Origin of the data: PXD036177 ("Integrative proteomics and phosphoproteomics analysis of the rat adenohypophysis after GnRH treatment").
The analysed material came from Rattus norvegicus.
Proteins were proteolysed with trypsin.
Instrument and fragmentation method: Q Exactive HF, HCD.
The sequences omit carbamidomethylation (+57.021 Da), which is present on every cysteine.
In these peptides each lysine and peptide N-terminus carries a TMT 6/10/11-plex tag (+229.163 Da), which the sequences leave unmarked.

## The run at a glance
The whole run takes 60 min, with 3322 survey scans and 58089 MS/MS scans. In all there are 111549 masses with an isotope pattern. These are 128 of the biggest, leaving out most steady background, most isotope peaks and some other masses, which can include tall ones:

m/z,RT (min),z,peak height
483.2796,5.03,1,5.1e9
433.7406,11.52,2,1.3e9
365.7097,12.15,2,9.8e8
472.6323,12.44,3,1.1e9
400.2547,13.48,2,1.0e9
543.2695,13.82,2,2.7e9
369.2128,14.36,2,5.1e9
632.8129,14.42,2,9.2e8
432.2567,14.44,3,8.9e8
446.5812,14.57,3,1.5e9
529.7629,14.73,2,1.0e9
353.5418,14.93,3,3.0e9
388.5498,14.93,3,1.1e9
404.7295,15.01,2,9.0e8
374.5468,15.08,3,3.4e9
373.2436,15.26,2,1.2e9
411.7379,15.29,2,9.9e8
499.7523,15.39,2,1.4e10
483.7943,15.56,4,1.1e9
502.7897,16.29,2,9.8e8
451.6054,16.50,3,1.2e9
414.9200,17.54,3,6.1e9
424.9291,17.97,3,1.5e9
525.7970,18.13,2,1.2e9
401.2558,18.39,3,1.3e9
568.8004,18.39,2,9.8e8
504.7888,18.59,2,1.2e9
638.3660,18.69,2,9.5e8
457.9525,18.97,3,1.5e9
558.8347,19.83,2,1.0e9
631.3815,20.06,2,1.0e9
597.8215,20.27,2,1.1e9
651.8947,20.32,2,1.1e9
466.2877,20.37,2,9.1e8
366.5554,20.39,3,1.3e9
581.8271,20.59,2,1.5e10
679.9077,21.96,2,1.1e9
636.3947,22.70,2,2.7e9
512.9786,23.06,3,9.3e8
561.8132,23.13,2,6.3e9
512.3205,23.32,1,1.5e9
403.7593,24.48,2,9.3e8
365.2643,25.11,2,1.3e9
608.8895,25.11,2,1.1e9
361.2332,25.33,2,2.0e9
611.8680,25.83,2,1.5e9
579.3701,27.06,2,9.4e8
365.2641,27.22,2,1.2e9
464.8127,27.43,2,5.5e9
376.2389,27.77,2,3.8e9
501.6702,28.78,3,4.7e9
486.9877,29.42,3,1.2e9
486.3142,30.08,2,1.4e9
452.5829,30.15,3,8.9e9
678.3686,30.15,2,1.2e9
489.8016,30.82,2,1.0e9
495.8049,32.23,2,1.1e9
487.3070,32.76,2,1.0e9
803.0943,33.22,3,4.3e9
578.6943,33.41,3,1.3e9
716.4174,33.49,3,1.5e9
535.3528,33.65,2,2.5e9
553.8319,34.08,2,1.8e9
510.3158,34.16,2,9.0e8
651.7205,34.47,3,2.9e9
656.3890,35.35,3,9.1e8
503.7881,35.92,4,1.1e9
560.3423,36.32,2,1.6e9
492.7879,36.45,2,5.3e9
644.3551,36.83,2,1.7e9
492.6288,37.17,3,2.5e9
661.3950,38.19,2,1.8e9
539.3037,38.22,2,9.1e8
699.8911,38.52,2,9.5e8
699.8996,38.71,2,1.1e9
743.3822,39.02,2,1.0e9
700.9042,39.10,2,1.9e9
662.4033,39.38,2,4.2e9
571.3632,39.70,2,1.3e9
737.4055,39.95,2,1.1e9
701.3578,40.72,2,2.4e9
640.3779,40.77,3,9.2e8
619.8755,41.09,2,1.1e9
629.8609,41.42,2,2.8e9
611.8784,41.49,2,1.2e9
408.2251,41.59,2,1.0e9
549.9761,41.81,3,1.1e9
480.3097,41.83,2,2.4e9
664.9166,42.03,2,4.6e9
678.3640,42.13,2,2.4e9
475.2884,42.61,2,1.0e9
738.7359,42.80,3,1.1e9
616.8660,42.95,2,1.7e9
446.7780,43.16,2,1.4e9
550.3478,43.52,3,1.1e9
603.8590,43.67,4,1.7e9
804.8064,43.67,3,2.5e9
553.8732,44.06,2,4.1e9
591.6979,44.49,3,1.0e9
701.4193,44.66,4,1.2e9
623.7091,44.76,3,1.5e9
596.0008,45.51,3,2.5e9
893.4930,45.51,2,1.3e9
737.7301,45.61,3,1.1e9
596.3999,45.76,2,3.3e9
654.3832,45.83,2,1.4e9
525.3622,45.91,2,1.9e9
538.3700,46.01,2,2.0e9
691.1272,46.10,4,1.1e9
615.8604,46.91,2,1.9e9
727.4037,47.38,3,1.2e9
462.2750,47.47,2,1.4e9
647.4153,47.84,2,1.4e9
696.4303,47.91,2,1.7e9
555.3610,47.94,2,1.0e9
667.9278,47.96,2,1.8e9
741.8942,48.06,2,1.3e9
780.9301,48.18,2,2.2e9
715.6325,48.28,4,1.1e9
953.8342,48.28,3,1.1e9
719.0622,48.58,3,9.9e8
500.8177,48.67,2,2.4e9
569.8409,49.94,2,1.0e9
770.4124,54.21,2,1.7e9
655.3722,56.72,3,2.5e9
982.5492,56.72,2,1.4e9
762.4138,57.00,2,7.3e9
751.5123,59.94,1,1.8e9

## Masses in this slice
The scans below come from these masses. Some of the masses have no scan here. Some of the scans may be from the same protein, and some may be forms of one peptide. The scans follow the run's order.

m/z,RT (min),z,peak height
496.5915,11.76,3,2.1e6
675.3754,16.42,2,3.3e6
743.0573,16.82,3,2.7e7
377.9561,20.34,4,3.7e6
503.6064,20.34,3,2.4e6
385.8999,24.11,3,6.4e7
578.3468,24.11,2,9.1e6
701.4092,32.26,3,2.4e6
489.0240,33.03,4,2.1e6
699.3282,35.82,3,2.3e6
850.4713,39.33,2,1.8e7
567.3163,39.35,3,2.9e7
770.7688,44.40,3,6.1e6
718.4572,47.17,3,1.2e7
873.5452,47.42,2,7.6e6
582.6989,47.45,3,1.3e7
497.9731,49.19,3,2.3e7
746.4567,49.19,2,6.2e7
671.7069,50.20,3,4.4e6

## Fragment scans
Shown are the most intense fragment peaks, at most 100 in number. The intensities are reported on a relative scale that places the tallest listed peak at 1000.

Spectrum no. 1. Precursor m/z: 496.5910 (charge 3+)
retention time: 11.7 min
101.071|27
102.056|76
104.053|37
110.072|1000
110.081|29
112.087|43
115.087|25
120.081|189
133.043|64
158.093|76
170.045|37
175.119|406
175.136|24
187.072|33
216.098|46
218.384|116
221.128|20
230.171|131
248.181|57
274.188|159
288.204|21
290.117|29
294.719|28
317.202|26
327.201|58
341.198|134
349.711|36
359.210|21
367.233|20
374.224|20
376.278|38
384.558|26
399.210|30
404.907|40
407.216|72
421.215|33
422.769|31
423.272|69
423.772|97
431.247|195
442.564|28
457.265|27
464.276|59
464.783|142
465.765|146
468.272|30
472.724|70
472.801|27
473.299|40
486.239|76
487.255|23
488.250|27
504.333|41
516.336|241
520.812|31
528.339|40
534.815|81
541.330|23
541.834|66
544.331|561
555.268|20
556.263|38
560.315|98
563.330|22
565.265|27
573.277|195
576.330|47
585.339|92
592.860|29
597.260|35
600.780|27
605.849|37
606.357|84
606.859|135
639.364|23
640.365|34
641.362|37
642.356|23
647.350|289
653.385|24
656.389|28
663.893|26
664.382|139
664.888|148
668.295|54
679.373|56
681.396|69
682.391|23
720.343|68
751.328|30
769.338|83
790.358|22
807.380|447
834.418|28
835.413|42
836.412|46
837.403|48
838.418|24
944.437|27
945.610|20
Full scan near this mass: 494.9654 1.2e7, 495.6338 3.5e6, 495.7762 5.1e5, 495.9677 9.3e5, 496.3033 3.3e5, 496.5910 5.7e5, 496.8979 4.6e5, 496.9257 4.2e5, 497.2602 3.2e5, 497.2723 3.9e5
Interpreted peaks:
110.072 → Imm-H
544.331 → b4
807.380 → y7
175.119 → y1
647.350 → y6
516.336 → a4
431.247 → b3
341.198 → b5++
230.171 → cleaved tag
560.315 → y5
158.093 → y1-NH3
472.724 → y8++
681.396 → b5
133.043 → Imm-C(cam)
112.087 → Imm-R-NH3
556.263 → b9-H2O++
421.215 → b6++
944.437 → y8
565.265 → b9++
600.780 → b10++
317.202 → b1
790.358 → y7-NH3
288.204 → y2
374.224 → b2
Suggested sequence: SGGLHCSSNAIR (0.99)

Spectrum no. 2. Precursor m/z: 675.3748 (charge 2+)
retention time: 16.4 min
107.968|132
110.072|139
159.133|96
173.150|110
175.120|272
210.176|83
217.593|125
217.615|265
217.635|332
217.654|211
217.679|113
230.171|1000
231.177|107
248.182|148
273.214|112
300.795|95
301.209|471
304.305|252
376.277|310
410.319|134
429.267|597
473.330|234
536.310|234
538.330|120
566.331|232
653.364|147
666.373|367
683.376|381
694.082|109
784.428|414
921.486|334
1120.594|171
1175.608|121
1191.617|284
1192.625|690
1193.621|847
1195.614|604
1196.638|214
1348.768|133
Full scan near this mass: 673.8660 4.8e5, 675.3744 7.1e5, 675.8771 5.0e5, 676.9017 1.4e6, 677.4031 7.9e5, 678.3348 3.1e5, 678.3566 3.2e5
Interpreted peaks:
230.171 → cleaved tag
429.267 → b2
301.209 → b1
784.428 → y4
683.376 → y3
666.373 → prec-H2O++
921.486 → y5
376.277 → y1
536.310 → y2
566.331 → b3
110.072 → Imm-H
538.330 → a3
273.214 → a1
Suggested sequence: AQHTFCK (0.99)

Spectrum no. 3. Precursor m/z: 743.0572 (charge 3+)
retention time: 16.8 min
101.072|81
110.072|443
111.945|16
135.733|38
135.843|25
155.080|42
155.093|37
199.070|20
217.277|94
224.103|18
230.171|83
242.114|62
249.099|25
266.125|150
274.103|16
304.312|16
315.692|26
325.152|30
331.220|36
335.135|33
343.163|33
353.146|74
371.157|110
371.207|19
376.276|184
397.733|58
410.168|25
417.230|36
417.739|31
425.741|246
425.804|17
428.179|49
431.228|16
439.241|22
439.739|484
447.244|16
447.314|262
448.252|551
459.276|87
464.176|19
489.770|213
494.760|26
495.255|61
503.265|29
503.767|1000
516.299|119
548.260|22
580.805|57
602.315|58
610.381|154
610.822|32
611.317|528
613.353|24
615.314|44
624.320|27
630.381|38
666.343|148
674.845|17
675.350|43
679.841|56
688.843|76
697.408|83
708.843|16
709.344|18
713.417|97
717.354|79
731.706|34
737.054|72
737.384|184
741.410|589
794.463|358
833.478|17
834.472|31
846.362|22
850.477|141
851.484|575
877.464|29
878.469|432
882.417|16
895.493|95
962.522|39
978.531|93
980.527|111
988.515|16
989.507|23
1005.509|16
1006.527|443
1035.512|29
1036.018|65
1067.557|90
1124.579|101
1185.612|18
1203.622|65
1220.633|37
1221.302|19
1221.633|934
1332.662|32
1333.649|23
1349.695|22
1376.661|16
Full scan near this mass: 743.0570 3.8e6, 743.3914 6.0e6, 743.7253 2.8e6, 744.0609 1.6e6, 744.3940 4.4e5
Interpreted peaks:
503.767 → b7++
1221.633 → y10
741.410 → b5
851.484 → y6
611.317 → y10++
439.739 → b6++
1006.527 → b7
110.072 → Imm-H
878.469 → b6
794.463 → y5
447.314 → y2
376.276 → y1
737.384 → prec-NH3+++
610.381 → y3
266.125 → int QH
666.343 → y11-H2O++
850.477 → a6
516.299 → b3
980.527 → y7
371.157 → int PGSE
1124.579 → y9
713.417 → a5
978.531 → a7
1067.557 → y8
459.276 → b2
230.171 → cleaved tag
697.408 → y4
101.072 → Imm-Q
717.354 → b12++
688.843 → b11++
737.054 → prec-H2O+++
1203.622 → y10-H2O
242.114 → int PGS
495.255 → b7-NH3++
602.315 → y10-H2O++
397.733 → y5++
580.805 → b9++
679.841 → b11-H2O++
428.179 → int PGSEG
615.314 → b10-H2O++
675.350 → y11++
155.080 → int GP
962.522 → y7-H2O
331.220 → b1
1332.662 → y11-NH3
624.320 → b10++
494.760 → b7-H2O++
613.353 → b4
989.507 → b7-NH3
1349.695 → y11
224.103 → int PGS-H2O
709.344 → b12-NH3++ isotope
833.478 → y6-H2O
708.843 → b12-NH3++
988.515 → b7-H2O
274.103 → int GSE
431.228 → b6-NH3++
882.417 → b15-NH3++
Suggested sequence: TQGPQHQPGSEGPSYAK (0.99)

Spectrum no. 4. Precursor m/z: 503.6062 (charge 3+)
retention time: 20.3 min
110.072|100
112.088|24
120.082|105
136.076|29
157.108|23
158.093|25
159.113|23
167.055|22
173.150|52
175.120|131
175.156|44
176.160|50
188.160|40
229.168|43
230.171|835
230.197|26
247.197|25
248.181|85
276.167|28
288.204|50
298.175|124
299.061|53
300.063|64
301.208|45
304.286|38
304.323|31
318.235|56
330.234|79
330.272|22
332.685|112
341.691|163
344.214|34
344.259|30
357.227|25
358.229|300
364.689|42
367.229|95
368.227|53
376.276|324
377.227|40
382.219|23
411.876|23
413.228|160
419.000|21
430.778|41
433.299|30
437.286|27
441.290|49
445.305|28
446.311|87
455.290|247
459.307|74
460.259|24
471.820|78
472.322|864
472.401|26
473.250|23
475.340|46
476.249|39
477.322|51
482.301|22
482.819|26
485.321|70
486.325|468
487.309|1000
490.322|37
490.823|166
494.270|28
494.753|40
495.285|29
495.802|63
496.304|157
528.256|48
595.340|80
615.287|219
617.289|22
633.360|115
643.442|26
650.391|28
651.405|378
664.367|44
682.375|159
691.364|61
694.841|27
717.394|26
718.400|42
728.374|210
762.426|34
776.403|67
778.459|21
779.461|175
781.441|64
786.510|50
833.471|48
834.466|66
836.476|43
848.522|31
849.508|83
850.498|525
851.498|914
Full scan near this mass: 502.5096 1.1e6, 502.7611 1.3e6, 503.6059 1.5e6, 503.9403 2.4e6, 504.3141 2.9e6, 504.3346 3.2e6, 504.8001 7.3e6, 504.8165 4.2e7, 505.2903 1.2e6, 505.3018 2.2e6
Interpreted peaks:
230.171 → cleaved tag
615.287 → y5
728.374 → y6
341.691 → b4++
413.228 → y3
682.375 → b4
175.120 → y1
298.175 → b3++
332.685 → b4-H2O++
110.072 → Imm-H
367.229 → b1
595.340 → b3
781.441 → b5
528.256 → y4
664.367 → b4-H2O
364.689 → y6++
276.167 → y2
158.093 → y1-NH3
112.088 → Imm-R-NH3
382.219 → b5-H2O++
157.108 → y1-H2O
Suggested sequence: HLDSVLSDHTR (0.99)

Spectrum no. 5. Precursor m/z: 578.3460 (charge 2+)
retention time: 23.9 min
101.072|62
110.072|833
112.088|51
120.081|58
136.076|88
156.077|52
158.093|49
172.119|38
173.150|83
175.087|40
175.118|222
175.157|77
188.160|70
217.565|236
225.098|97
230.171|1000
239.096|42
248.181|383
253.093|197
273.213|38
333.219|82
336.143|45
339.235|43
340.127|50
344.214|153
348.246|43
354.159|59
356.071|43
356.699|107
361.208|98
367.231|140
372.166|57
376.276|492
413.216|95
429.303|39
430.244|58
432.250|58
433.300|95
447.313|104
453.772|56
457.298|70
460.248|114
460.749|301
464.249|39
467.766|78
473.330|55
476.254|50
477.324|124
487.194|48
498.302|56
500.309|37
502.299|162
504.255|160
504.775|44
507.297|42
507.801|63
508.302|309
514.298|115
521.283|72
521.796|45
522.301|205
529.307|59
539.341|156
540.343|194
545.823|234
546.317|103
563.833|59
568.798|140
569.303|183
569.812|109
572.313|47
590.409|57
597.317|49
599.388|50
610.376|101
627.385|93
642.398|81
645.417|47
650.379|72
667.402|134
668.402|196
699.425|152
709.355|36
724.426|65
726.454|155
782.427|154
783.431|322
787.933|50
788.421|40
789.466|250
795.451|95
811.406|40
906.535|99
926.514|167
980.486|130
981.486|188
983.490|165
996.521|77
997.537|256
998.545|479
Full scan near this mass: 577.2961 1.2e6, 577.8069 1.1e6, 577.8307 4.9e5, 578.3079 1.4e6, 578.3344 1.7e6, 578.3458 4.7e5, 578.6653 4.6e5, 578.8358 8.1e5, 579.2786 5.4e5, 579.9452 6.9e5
Interpreted peaks:
230.171 → cleaved tag
110.072 → Imm-H
789.466 → y7
175.118 → y1
726.454 → b4
367.231 → b1
514.298 → b2
413.216 → y4-NH3
627.385 → b3
642.398 → y6
529.307 → y5
120.081 → Imm-F
430.244 → y4
112.088 → Imm-R-NH3
599.388 → a3
158.093 → y1-NH3
339.235 → a1
Suggested sequence: HFIVPASR (0.99)

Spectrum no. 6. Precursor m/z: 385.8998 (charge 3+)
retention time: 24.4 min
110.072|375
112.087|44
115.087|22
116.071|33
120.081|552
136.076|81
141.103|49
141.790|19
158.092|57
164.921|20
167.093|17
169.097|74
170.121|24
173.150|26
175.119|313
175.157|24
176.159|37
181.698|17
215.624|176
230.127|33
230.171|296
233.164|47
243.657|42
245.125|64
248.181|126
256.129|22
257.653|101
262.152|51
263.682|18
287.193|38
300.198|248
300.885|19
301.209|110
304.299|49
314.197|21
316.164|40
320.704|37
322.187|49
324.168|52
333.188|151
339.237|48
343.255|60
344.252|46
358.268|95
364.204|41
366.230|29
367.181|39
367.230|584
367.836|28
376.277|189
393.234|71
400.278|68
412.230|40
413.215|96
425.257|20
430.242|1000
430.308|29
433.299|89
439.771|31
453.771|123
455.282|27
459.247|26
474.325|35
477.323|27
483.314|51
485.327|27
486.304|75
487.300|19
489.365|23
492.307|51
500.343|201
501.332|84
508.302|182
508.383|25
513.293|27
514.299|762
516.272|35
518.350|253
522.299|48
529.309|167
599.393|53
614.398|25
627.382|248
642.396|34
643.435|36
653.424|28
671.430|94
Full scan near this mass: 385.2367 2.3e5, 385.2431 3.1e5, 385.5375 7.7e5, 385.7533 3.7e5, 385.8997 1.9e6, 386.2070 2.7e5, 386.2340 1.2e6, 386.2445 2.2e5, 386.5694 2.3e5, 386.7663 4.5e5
Same neutral mass as scan 5, at another charge. Shared peaks include that scan's b1, b2, b3, y1, y4, y5 and y6.
Interpreted peaks:
430.242 → y4
514.299 → b2
367.230 → b1
120.081 → Imm-F
110.072 → Imm-H
175.119 → y1
230.171 → cleaved tag
627.382 → b3
215.624 → y4++
529.309 → y5
333.188 → y3
257.653 → b2++
413.215 → y4-NH3
486.304 → a2
169.097 → int PA
245.125 → y2-NH3
158.092 → y1-NH3
599.393 → a3
262.152 → y2
141.103 → int PA-CO
339.237 → a1
112.087 → Imm-R-NH3
412.230 → y4-H2O
316.164 → y3-NH3
642.396 → y6
256.129 → int PAS
314.197 → b3++
Suggested sequence: HFIVPASR (0.99)

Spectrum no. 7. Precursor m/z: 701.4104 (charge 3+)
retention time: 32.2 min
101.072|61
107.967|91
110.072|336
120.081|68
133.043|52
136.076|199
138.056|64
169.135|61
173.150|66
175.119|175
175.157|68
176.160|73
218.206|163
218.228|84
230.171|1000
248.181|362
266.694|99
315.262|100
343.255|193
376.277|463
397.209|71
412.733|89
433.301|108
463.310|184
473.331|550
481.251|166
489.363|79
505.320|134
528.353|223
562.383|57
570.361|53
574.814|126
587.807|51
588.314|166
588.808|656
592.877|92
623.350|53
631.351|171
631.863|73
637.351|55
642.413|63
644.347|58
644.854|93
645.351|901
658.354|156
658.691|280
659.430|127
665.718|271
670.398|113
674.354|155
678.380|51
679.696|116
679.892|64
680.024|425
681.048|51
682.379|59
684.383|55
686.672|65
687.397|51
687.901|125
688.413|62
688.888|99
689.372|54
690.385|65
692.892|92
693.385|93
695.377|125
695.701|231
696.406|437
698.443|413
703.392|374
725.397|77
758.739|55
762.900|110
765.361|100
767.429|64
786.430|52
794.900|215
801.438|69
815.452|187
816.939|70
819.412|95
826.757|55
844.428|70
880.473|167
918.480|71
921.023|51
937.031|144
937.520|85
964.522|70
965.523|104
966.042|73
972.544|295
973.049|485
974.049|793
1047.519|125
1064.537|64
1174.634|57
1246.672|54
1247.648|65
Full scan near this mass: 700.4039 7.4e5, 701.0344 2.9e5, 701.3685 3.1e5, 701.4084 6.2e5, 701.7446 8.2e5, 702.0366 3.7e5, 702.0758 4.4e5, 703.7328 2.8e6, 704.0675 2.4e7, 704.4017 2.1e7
Interpreted peaks:
230.171 → cleaved tag
473.331 → y2
376.277 → y1
698.443 → y4
528.353 → y5++
343.255 → b1
815.452 → b10++
1047.519 → b7
315.262 → a1
819.412 → b5
592.877 → y6++
918.480 → b6
642.413 → y7++
101.072 → Imm-Q
133.043 → Imm-C(cam)
Suggested sequence: LGCCVVEKPQPK (0.99)

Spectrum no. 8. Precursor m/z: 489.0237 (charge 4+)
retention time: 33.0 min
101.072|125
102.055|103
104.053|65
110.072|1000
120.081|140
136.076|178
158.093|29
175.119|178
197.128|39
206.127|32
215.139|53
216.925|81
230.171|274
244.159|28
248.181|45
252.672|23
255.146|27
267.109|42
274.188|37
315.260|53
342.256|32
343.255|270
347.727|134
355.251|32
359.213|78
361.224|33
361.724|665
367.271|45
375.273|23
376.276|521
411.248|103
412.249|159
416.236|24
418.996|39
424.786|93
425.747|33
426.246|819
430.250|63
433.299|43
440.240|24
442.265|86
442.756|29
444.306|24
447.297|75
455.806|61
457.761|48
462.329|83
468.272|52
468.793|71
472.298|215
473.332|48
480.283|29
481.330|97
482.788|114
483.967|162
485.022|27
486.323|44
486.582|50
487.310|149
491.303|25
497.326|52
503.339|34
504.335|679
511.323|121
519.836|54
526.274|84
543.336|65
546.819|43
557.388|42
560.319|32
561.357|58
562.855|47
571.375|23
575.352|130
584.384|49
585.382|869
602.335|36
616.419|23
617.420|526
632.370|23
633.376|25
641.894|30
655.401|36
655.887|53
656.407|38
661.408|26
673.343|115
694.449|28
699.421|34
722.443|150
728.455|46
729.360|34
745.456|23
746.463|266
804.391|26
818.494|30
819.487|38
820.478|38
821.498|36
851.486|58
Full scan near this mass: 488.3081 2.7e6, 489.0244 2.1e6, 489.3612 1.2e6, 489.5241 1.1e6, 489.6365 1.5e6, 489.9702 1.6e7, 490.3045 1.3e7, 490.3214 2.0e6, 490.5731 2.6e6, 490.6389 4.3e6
Interpreted peaks:
110.072 → Imm-H
230.171 → cleaved tag
343.255 → b1
175.119 → y1
120.081 → Imm-F
575.352 → b8++
101.072 → Imm-Q
511.323 → b7++
673.343 → y5
411.248 → y3
526.274 → y4
447.297 → b6++
104.053 → Imm-M
315.260 → a1
274.188 → y2
206.127 → y3++
355.251 → b4++
158.093 → y1-NH3
804.391 → y6
Suggested sequence: IRPLPSQQMFDHVR (0.95)

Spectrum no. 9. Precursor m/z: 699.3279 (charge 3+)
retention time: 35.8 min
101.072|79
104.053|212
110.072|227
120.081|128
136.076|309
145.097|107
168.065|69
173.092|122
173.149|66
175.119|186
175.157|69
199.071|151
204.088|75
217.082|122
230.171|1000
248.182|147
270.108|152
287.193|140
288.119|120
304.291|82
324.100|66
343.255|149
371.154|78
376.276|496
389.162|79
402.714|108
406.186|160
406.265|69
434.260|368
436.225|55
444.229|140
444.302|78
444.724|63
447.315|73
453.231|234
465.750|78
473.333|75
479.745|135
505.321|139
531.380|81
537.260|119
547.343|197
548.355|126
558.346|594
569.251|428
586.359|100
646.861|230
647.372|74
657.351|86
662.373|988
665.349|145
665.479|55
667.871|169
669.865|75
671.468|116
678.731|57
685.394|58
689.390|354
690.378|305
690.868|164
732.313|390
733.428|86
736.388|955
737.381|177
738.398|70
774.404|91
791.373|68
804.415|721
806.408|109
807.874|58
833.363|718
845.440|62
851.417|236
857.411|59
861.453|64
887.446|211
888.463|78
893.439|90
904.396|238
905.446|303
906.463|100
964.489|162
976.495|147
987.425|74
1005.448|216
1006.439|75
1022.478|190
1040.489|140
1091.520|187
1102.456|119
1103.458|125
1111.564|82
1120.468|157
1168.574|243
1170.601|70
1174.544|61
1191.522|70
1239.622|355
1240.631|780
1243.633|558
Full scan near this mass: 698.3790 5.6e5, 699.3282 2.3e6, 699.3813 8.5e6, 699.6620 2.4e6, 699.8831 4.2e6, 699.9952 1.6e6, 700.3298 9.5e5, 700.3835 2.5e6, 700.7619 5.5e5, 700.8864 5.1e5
Interpreted peaks:
230.171 → cleaved tag
804.415 → b5
833.363 → y6
558.346 → b3
569.251 → y4
732.313 → y5
689.390 → b4
136.076 → Imm-Y
905.446 → b6
904.396 → y7
1005.448 → y8
104.053 → Imm-M
887.446 → b6-H2O
1091.520 → b8
175.119 → y1
406.186 → y3
1120.468 → y9
270.108 → int DTA-H2O
343.255 → b1
976.495 → b7
1103.458 → y9-NH3
288.119 → int DTA
1102.456 → y9-H2O
389.162 → y3-NH3
444.302 → b2
987.425 → y8-H2O
1191.522 → y10
1174.544 → b9-H2O
Suggested sequence: ITNMDTADTATYYCAR (0.99)
Further peaks fit a co-eluting peptide: GFLDACEK [z=2] - y1 376.276, b2 434.260, y2 505.321, b3 547.343, b4 662.373, y3 665.349, y4 736.388, y5 851.417, b6 893.439, b7 1022.478, y7 1111.564

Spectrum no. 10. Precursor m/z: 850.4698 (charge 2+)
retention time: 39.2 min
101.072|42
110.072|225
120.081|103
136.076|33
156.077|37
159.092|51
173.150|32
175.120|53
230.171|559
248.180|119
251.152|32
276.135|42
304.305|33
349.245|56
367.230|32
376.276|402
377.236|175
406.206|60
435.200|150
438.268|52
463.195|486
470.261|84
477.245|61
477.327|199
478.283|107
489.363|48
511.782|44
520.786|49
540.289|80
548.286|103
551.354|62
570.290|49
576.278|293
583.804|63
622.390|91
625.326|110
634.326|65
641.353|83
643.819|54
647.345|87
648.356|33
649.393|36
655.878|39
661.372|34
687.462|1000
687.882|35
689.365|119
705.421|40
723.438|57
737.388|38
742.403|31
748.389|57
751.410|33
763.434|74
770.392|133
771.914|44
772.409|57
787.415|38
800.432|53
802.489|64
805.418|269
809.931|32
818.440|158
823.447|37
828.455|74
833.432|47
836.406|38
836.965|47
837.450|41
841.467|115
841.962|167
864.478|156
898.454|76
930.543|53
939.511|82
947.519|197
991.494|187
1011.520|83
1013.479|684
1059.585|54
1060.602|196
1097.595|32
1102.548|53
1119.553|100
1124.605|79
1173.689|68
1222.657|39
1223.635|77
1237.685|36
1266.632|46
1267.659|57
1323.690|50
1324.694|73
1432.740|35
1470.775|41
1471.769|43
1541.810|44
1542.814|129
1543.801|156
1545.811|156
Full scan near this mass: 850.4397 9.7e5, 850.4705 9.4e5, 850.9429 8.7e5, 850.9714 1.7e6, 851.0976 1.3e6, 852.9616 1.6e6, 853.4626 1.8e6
Interpreted peaks:
687.462 → y4
1013.479 → b6
230.171 → cleaved tag
376.276 → y1
477.327 → y2
377.236 → b1
841.962 → prec-NH3++
770.392 → b4
841.467 → prec-H2O++
478.283 → b2
120.081 → Imm-F
641.353 → b3
1223.635 → b8
898.454 → b5
1324.694 → y9 isotope
802.489 → y5
349.245 → a1
1059.585 → y7
930.543 → y6
1323.690 → y9
101.072 → Imm-Q
1222.657 → y8
136.076 → Imm-Y
742.403 → a4
Suggested sequence: FTYEQDPITK (0.99)

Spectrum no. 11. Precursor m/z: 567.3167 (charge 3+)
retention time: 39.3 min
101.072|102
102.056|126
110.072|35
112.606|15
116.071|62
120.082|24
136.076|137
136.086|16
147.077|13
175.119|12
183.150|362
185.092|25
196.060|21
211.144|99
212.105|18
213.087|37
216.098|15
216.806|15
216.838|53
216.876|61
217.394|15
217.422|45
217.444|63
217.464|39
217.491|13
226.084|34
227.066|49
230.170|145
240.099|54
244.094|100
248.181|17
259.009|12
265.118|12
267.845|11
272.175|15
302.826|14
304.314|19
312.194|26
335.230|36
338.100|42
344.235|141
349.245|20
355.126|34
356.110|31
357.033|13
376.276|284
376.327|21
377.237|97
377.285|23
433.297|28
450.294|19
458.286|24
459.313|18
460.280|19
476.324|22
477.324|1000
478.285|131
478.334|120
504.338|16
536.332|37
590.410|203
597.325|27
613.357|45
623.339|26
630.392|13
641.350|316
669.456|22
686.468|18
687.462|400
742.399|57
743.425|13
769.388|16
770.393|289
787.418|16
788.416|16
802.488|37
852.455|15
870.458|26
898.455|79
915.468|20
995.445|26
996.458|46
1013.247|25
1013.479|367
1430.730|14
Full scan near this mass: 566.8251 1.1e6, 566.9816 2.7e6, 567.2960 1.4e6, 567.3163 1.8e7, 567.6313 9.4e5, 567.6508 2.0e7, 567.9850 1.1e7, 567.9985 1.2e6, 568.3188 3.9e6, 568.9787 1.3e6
Same neutral mass as scan 10, at another charge and at about the same time. The peaks in common include scan 10's b3, b4, b5, b6, y1, y2, y4 and y5.
Interpreted peaks:
477.324 → y2
687.462 → y4
1013.479 → b6
183.150 → int PI-CO
641.350 → b3
770.393 → b4
376.276 → y1
590.410 → y3
230.170 → cleaved tag
344.235 → y4++
136.076 → Imm-Y
478.285 → b2
102.056 → Imm-E
101.072 → Imm-Q
244.094 → int QD
211.144 → int PI
377.237 → b1
898.455 → b5
742.399 → a4
996.458 → b6-NH3
613.357 → a3
802.488 → y5
213.087 → int DP
335.230 → y4-H2O++
312.194 → int PIT
870.458 → a5
623.339 → b3-H2O
185.092 → int DP-CO
120.082 → Imm-F
669.456 → y4-H2O
349.245 → a1
460.280 → b2-H2O
450.294 → a2
459.313 → y2-H2O
216.098 → int QD-CO
265.118 → int TY
Suggested sequence: FTYEQDPITK (0.99)

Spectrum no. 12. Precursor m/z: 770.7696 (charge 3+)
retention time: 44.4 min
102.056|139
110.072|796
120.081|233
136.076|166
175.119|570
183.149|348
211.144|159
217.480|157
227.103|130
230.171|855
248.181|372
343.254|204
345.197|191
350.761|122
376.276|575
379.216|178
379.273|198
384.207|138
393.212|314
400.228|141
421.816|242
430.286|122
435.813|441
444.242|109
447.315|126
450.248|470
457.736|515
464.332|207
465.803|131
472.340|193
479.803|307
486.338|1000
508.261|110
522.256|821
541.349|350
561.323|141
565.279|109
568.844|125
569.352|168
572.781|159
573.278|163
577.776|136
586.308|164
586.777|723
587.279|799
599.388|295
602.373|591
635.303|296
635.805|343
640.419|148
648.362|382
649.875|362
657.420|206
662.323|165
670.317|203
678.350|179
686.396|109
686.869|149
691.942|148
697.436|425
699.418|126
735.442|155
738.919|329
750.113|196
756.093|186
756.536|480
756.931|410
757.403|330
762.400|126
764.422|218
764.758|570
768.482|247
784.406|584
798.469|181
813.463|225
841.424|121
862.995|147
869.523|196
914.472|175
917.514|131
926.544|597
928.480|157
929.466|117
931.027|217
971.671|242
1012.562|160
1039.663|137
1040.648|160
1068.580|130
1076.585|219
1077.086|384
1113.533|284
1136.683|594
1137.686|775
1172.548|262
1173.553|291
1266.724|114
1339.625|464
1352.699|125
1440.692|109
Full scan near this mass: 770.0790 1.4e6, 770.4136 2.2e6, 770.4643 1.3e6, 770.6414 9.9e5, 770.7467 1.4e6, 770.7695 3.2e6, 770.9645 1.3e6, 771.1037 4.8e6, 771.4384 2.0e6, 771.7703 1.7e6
Interpreted peaks:
486.338 → b5++
230.171 → cleaved tag
175.119 → y1
764.758 → prec-H2O+++
450.248 → y3
1339.625 → y11
435.813 → b4++
599.388 → b7++
1113.533 → y9
971.671 → b5
120.081 → Imm-F
931.027 → b13++
670.317 → y11++
379.273 → b3++
678.350 → y5
136.076 → Imm-Y
735.442 → b10++
102.056 → Imm-E
1068.580 → b15++
350.761 → b2++
841.424 → y6
1440.692 → y12
565.279 → y4
Suggested sequence: KLGITPEGQSYLDQFR (0.99)
Further peaks fit a co-eluting peptide: ISMSHEEEPLGTAGPLALAR [z=3] - b2 430.286, y6 640.419, b4 648.362, y7 697.436, y9 869.523, y10 926.544, y12 1136.683, b8 1172.548

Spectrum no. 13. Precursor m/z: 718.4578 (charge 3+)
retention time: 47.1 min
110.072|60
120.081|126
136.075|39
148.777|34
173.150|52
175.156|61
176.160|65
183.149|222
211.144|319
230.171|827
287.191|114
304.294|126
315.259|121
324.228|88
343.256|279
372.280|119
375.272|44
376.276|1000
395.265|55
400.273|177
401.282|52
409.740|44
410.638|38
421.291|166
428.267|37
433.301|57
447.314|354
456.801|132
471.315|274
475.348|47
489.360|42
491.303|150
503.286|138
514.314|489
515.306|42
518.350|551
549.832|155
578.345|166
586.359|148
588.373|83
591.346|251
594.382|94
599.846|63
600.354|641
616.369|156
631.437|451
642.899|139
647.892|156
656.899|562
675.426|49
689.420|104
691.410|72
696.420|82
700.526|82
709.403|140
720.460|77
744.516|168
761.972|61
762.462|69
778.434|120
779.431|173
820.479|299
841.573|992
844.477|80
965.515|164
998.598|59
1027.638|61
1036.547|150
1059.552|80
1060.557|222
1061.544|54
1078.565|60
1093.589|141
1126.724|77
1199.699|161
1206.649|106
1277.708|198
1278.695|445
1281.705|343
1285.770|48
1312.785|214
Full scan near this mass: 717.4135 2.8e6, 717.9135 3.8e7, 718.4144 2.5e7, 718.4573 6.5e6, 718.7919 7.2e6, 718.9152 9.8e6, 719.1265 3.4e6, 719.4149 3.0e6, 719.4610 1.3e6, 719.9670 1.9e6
Interpreted peaks:
376.276 → y1
841.573 → y6
230.171 → cleaved tag
600.354 → b7++
656.899 → b8++
518.350 → y3
514.314 → b5++
631.437 → y4
447.314 → y2
211.144 → int IP
343.256 → b1
591.346 → b7-H2O++
183.149 → int IP-CO
1312.785 → b8
744.516 → y5
421.291 → y6++
1199.699 → b7
647.892 → b8-H2O++
549.832 → b6++
456.801 → b4++
315.259 → a1
324.228 → int IPL
696.420 → b9-H2O++
1126.724 → y9
761.972 → b10++
1027.638 → b5
395.265 → int PLLA
Suggested sequence: LKPDDATIPLLAAK (0.99)

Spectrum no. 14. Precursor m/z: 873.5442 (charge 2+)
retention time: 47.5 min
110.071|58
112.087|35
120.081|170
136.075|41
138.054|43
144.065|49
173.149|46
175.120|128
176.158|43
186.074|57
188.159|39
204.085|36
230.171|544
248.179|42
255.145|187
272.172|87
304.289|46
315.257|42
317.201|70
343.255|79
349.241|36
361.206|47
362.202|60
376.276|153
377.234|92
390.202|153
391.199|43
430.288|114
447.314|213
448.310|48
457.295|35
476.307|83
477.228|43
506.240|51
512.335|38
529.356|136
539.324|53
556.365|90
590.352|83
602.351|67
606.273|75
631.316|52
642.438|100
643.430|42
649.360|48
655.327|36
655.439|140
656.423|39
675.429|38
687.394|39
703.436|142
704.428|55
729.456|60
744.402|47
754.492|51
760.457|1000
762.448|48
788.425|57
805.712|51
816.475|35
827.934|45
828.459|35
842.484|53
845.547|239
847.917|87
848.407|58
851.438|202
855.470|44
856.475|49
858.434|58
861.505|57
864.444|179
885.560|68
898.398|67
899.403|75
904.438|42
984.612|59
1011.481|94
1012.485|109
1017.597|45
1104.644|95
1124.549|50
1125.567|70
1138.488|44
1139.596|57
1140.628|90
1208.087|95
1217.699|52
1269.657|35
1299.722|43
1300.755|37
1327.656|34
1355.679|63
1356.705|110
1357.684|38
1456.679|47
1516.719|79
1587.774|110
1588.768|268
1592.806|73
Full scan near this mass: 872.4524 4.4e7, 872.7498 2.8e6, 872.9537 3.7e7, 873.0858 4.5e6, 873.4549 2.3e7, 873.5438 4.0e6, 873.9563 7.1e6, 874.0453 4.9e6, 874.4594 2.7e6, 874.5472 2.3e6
Interpreted peaks:
230.171 → cleaved tag
447.314 → y2
376.276 → y1
529.356 → b3
430.288 → b2
642.438 → b4
1104.644 → y9
317.201 → b1
885.560 → b7
984.612 → b8
649.360 → y4
762.448 → y5
1017.597 → y8
Suggested sequence: SIVISGVVLSDAK (0.90)

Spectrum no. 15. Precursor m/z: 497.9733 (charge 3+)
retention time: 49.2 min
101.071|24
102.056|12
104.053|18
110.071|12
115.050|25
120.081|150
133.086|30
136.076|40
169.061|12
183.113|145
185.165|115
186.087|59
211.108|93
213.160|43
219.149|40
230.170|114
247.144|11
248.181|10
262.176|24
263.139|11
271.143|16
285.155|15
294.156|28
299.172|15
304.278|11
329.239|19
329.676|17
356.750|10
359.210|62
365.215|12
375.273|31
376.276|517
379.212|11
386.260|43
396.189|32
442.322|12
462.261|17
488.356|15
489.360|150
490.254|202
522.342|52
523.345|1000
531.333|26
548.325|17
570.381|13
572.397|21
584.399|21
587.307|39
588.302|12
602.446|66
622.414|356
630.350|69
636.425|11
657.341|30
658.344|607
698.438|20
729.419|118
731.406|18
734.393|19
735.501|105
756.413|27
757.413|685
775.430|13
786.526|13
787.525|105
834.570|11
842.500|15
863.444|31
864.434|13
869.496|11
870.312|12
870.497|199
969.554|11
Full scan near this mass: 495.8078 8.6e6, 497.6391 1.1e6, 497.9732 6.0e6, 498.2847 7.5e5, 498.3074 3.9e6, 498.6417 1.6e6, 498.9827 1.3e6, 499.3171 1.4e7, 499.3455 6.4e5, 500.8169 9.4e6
Interpreted peaks:
523.345 → y2
757.413 → b5
658.344 → b4
376.276 → y1
622.414 → y3
490.254 → b2
870.497 → b6
120.081 → Imm-F
729.419 → a5
185.165 → int VL-CO
230.170 → cleaved tag
735.501 → y4
630.350 → a4
359.210 → b1
213.160 → int VL
219.149 → int VF-CO
587.307 → b3
262.176 → y2++
104.053 → Imm-M
462.261 → a2
842.500 → a6
102.056 → Imm-E
247.144 → int VF
834.570 → y5
Suggested sequence: EMPAVLVFK (0.99)

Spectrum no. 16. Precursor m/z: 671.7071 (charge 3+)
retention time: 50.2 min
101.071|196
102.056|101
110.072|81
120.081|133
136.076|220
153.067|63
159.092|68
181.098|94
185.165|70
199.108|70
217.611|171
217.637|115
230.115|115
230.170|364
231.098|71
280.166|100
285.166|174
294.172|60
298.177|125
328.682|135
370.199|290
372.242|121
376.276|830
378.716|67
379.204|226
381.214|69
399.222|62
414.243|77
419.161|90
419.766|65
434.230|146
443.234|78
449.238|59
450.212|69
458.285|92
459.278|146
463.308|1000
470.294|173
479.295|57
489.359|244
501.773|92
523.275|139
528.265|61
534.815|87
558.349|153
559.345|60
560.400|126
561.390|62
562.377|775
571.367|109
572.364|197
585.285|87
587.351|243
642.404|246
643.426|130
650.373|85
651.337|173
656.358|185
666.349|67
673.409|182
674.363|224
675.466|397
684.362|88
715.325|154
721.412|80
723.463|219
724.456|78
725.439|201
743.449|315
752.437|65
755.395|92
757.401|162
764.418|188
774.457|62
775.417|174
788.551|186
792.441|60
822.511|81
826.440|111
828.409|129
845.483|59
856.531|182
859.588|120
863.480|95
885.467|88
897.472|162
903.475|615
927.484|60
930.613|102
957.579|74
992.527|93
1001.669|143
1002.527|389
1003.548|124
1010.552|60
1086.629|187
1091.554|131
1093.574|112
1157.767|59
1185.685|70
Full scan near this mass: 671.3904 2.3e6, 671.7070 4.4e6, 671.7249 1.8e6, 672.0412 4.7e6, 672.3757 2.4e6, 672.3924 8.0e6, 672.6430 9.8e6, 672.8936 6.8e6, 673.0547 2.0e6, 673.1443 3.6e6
Interpreted peaks:
230.170 → cleaved tag
743.449 → b5
642.404 → b4
725.439 → b5-H2O
101.071 → Imm-Q
764.418 → y6-CH4SO
1086.629 → b8
856.531 → b6
715.325 → y5
523.275 → y4-CH4SO
828.409 → y6
1093.574 → y9-CH4SO
571.367 → b3
102.056 → Imm-E
863.480 → y7-CH4SO
992.527 → y8-CH4SO
458.285 → b2
650.373 → prec-CH4SO+++
110.072 → Imm-H
957.579 → b7
1185.685 → b9
450.212 → y3
153.067 → y2-NH3++
927.484 → y7
Suggested sequence: LDLATLTEVLQHQM[+15.9949]R (0.90)
Further peaks fit a co-eluting peptide: AASQSTQVPTVTEGVAAALLVSK [z=4] - b2 372.242, y1 376.276, b3 459.278, y2 463.308, y3 562.377, b5 674.363, b6 775.417, b7 903.475, y7 930.613

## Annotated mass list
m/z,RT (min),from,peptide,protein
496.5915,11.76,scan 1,SGGLHCSSNAIR,Washc4
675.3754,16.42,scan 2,AQHTFCK,Cenpv
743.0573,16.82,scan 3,TQGPQHQPGSEGPSYAK,Timm50
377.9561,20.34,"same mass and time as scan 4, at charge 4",HLDSVLSDHTR,Washc4
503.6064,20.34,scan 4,HLDSVLSDHTR,Washc4
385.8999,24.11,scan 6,HFIVPASR,Cenpv
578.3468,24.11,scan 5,HFIVPASR,Cenpv
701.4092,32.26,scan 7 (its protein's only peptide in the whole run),LGCCVVEKPQPK,Cdc42se1 (rests on one peptide)
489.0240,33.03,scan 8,IRPLPSQQMFDHVR,Tmx3
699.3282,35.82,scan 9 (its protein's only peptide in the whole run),ITNMDTADTATYYCAR,BWK3 (Q5VLR6) (rests on one peptide)
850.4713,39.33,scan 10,FTYEQDPITK,Stat1
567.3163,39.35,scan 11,FTYEQDPITK,Stat1
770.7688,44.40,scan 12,KLGITPEGQSYLDQFR,Washc4
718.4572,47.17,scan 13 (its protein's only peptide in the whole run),LKPDDATIPLLAAK,Ttc7b (rests on one peptide)
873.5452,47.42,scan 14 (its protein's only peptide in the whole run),SIVISGVVLSDAK,Lgals5 (rests on one peptide)
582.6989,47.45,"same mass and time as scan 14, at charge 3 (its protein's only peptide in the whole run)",SIVISGVVLSDAK,Lgals5 (rests on one peptide)
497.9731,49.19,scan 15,EMPAVLVFK,Tmx3
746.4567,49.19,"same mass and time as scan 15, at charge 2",EMPAVLVFK,Tmx3
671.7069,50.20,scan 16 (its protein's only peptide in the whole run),LDLATLTEVLQHQM[+15.9949]R,Nat1 (rests on one peptide)

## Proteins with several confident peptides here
- Scans 1, 4 and 12: 3 peptides of WASH complex subunit 4 (Washc4, A0ABK0LHS6). These scans cover residues 898-913, 931-942 and 972-982 of its 1188 residues.
- Scans 2, 5 and 6: 2 peptides of Centromere protein V (Cenpv, D4A9A3). These scans cover residues 159-166 and 186-192 of its 250 residues.
- Scans 8 and 15: 2 peptides of Protein disulfide-isomerase TMX3 (Tmx3, M0R402). These scans cover residues 151-164 and 213-221 of its 470 residues.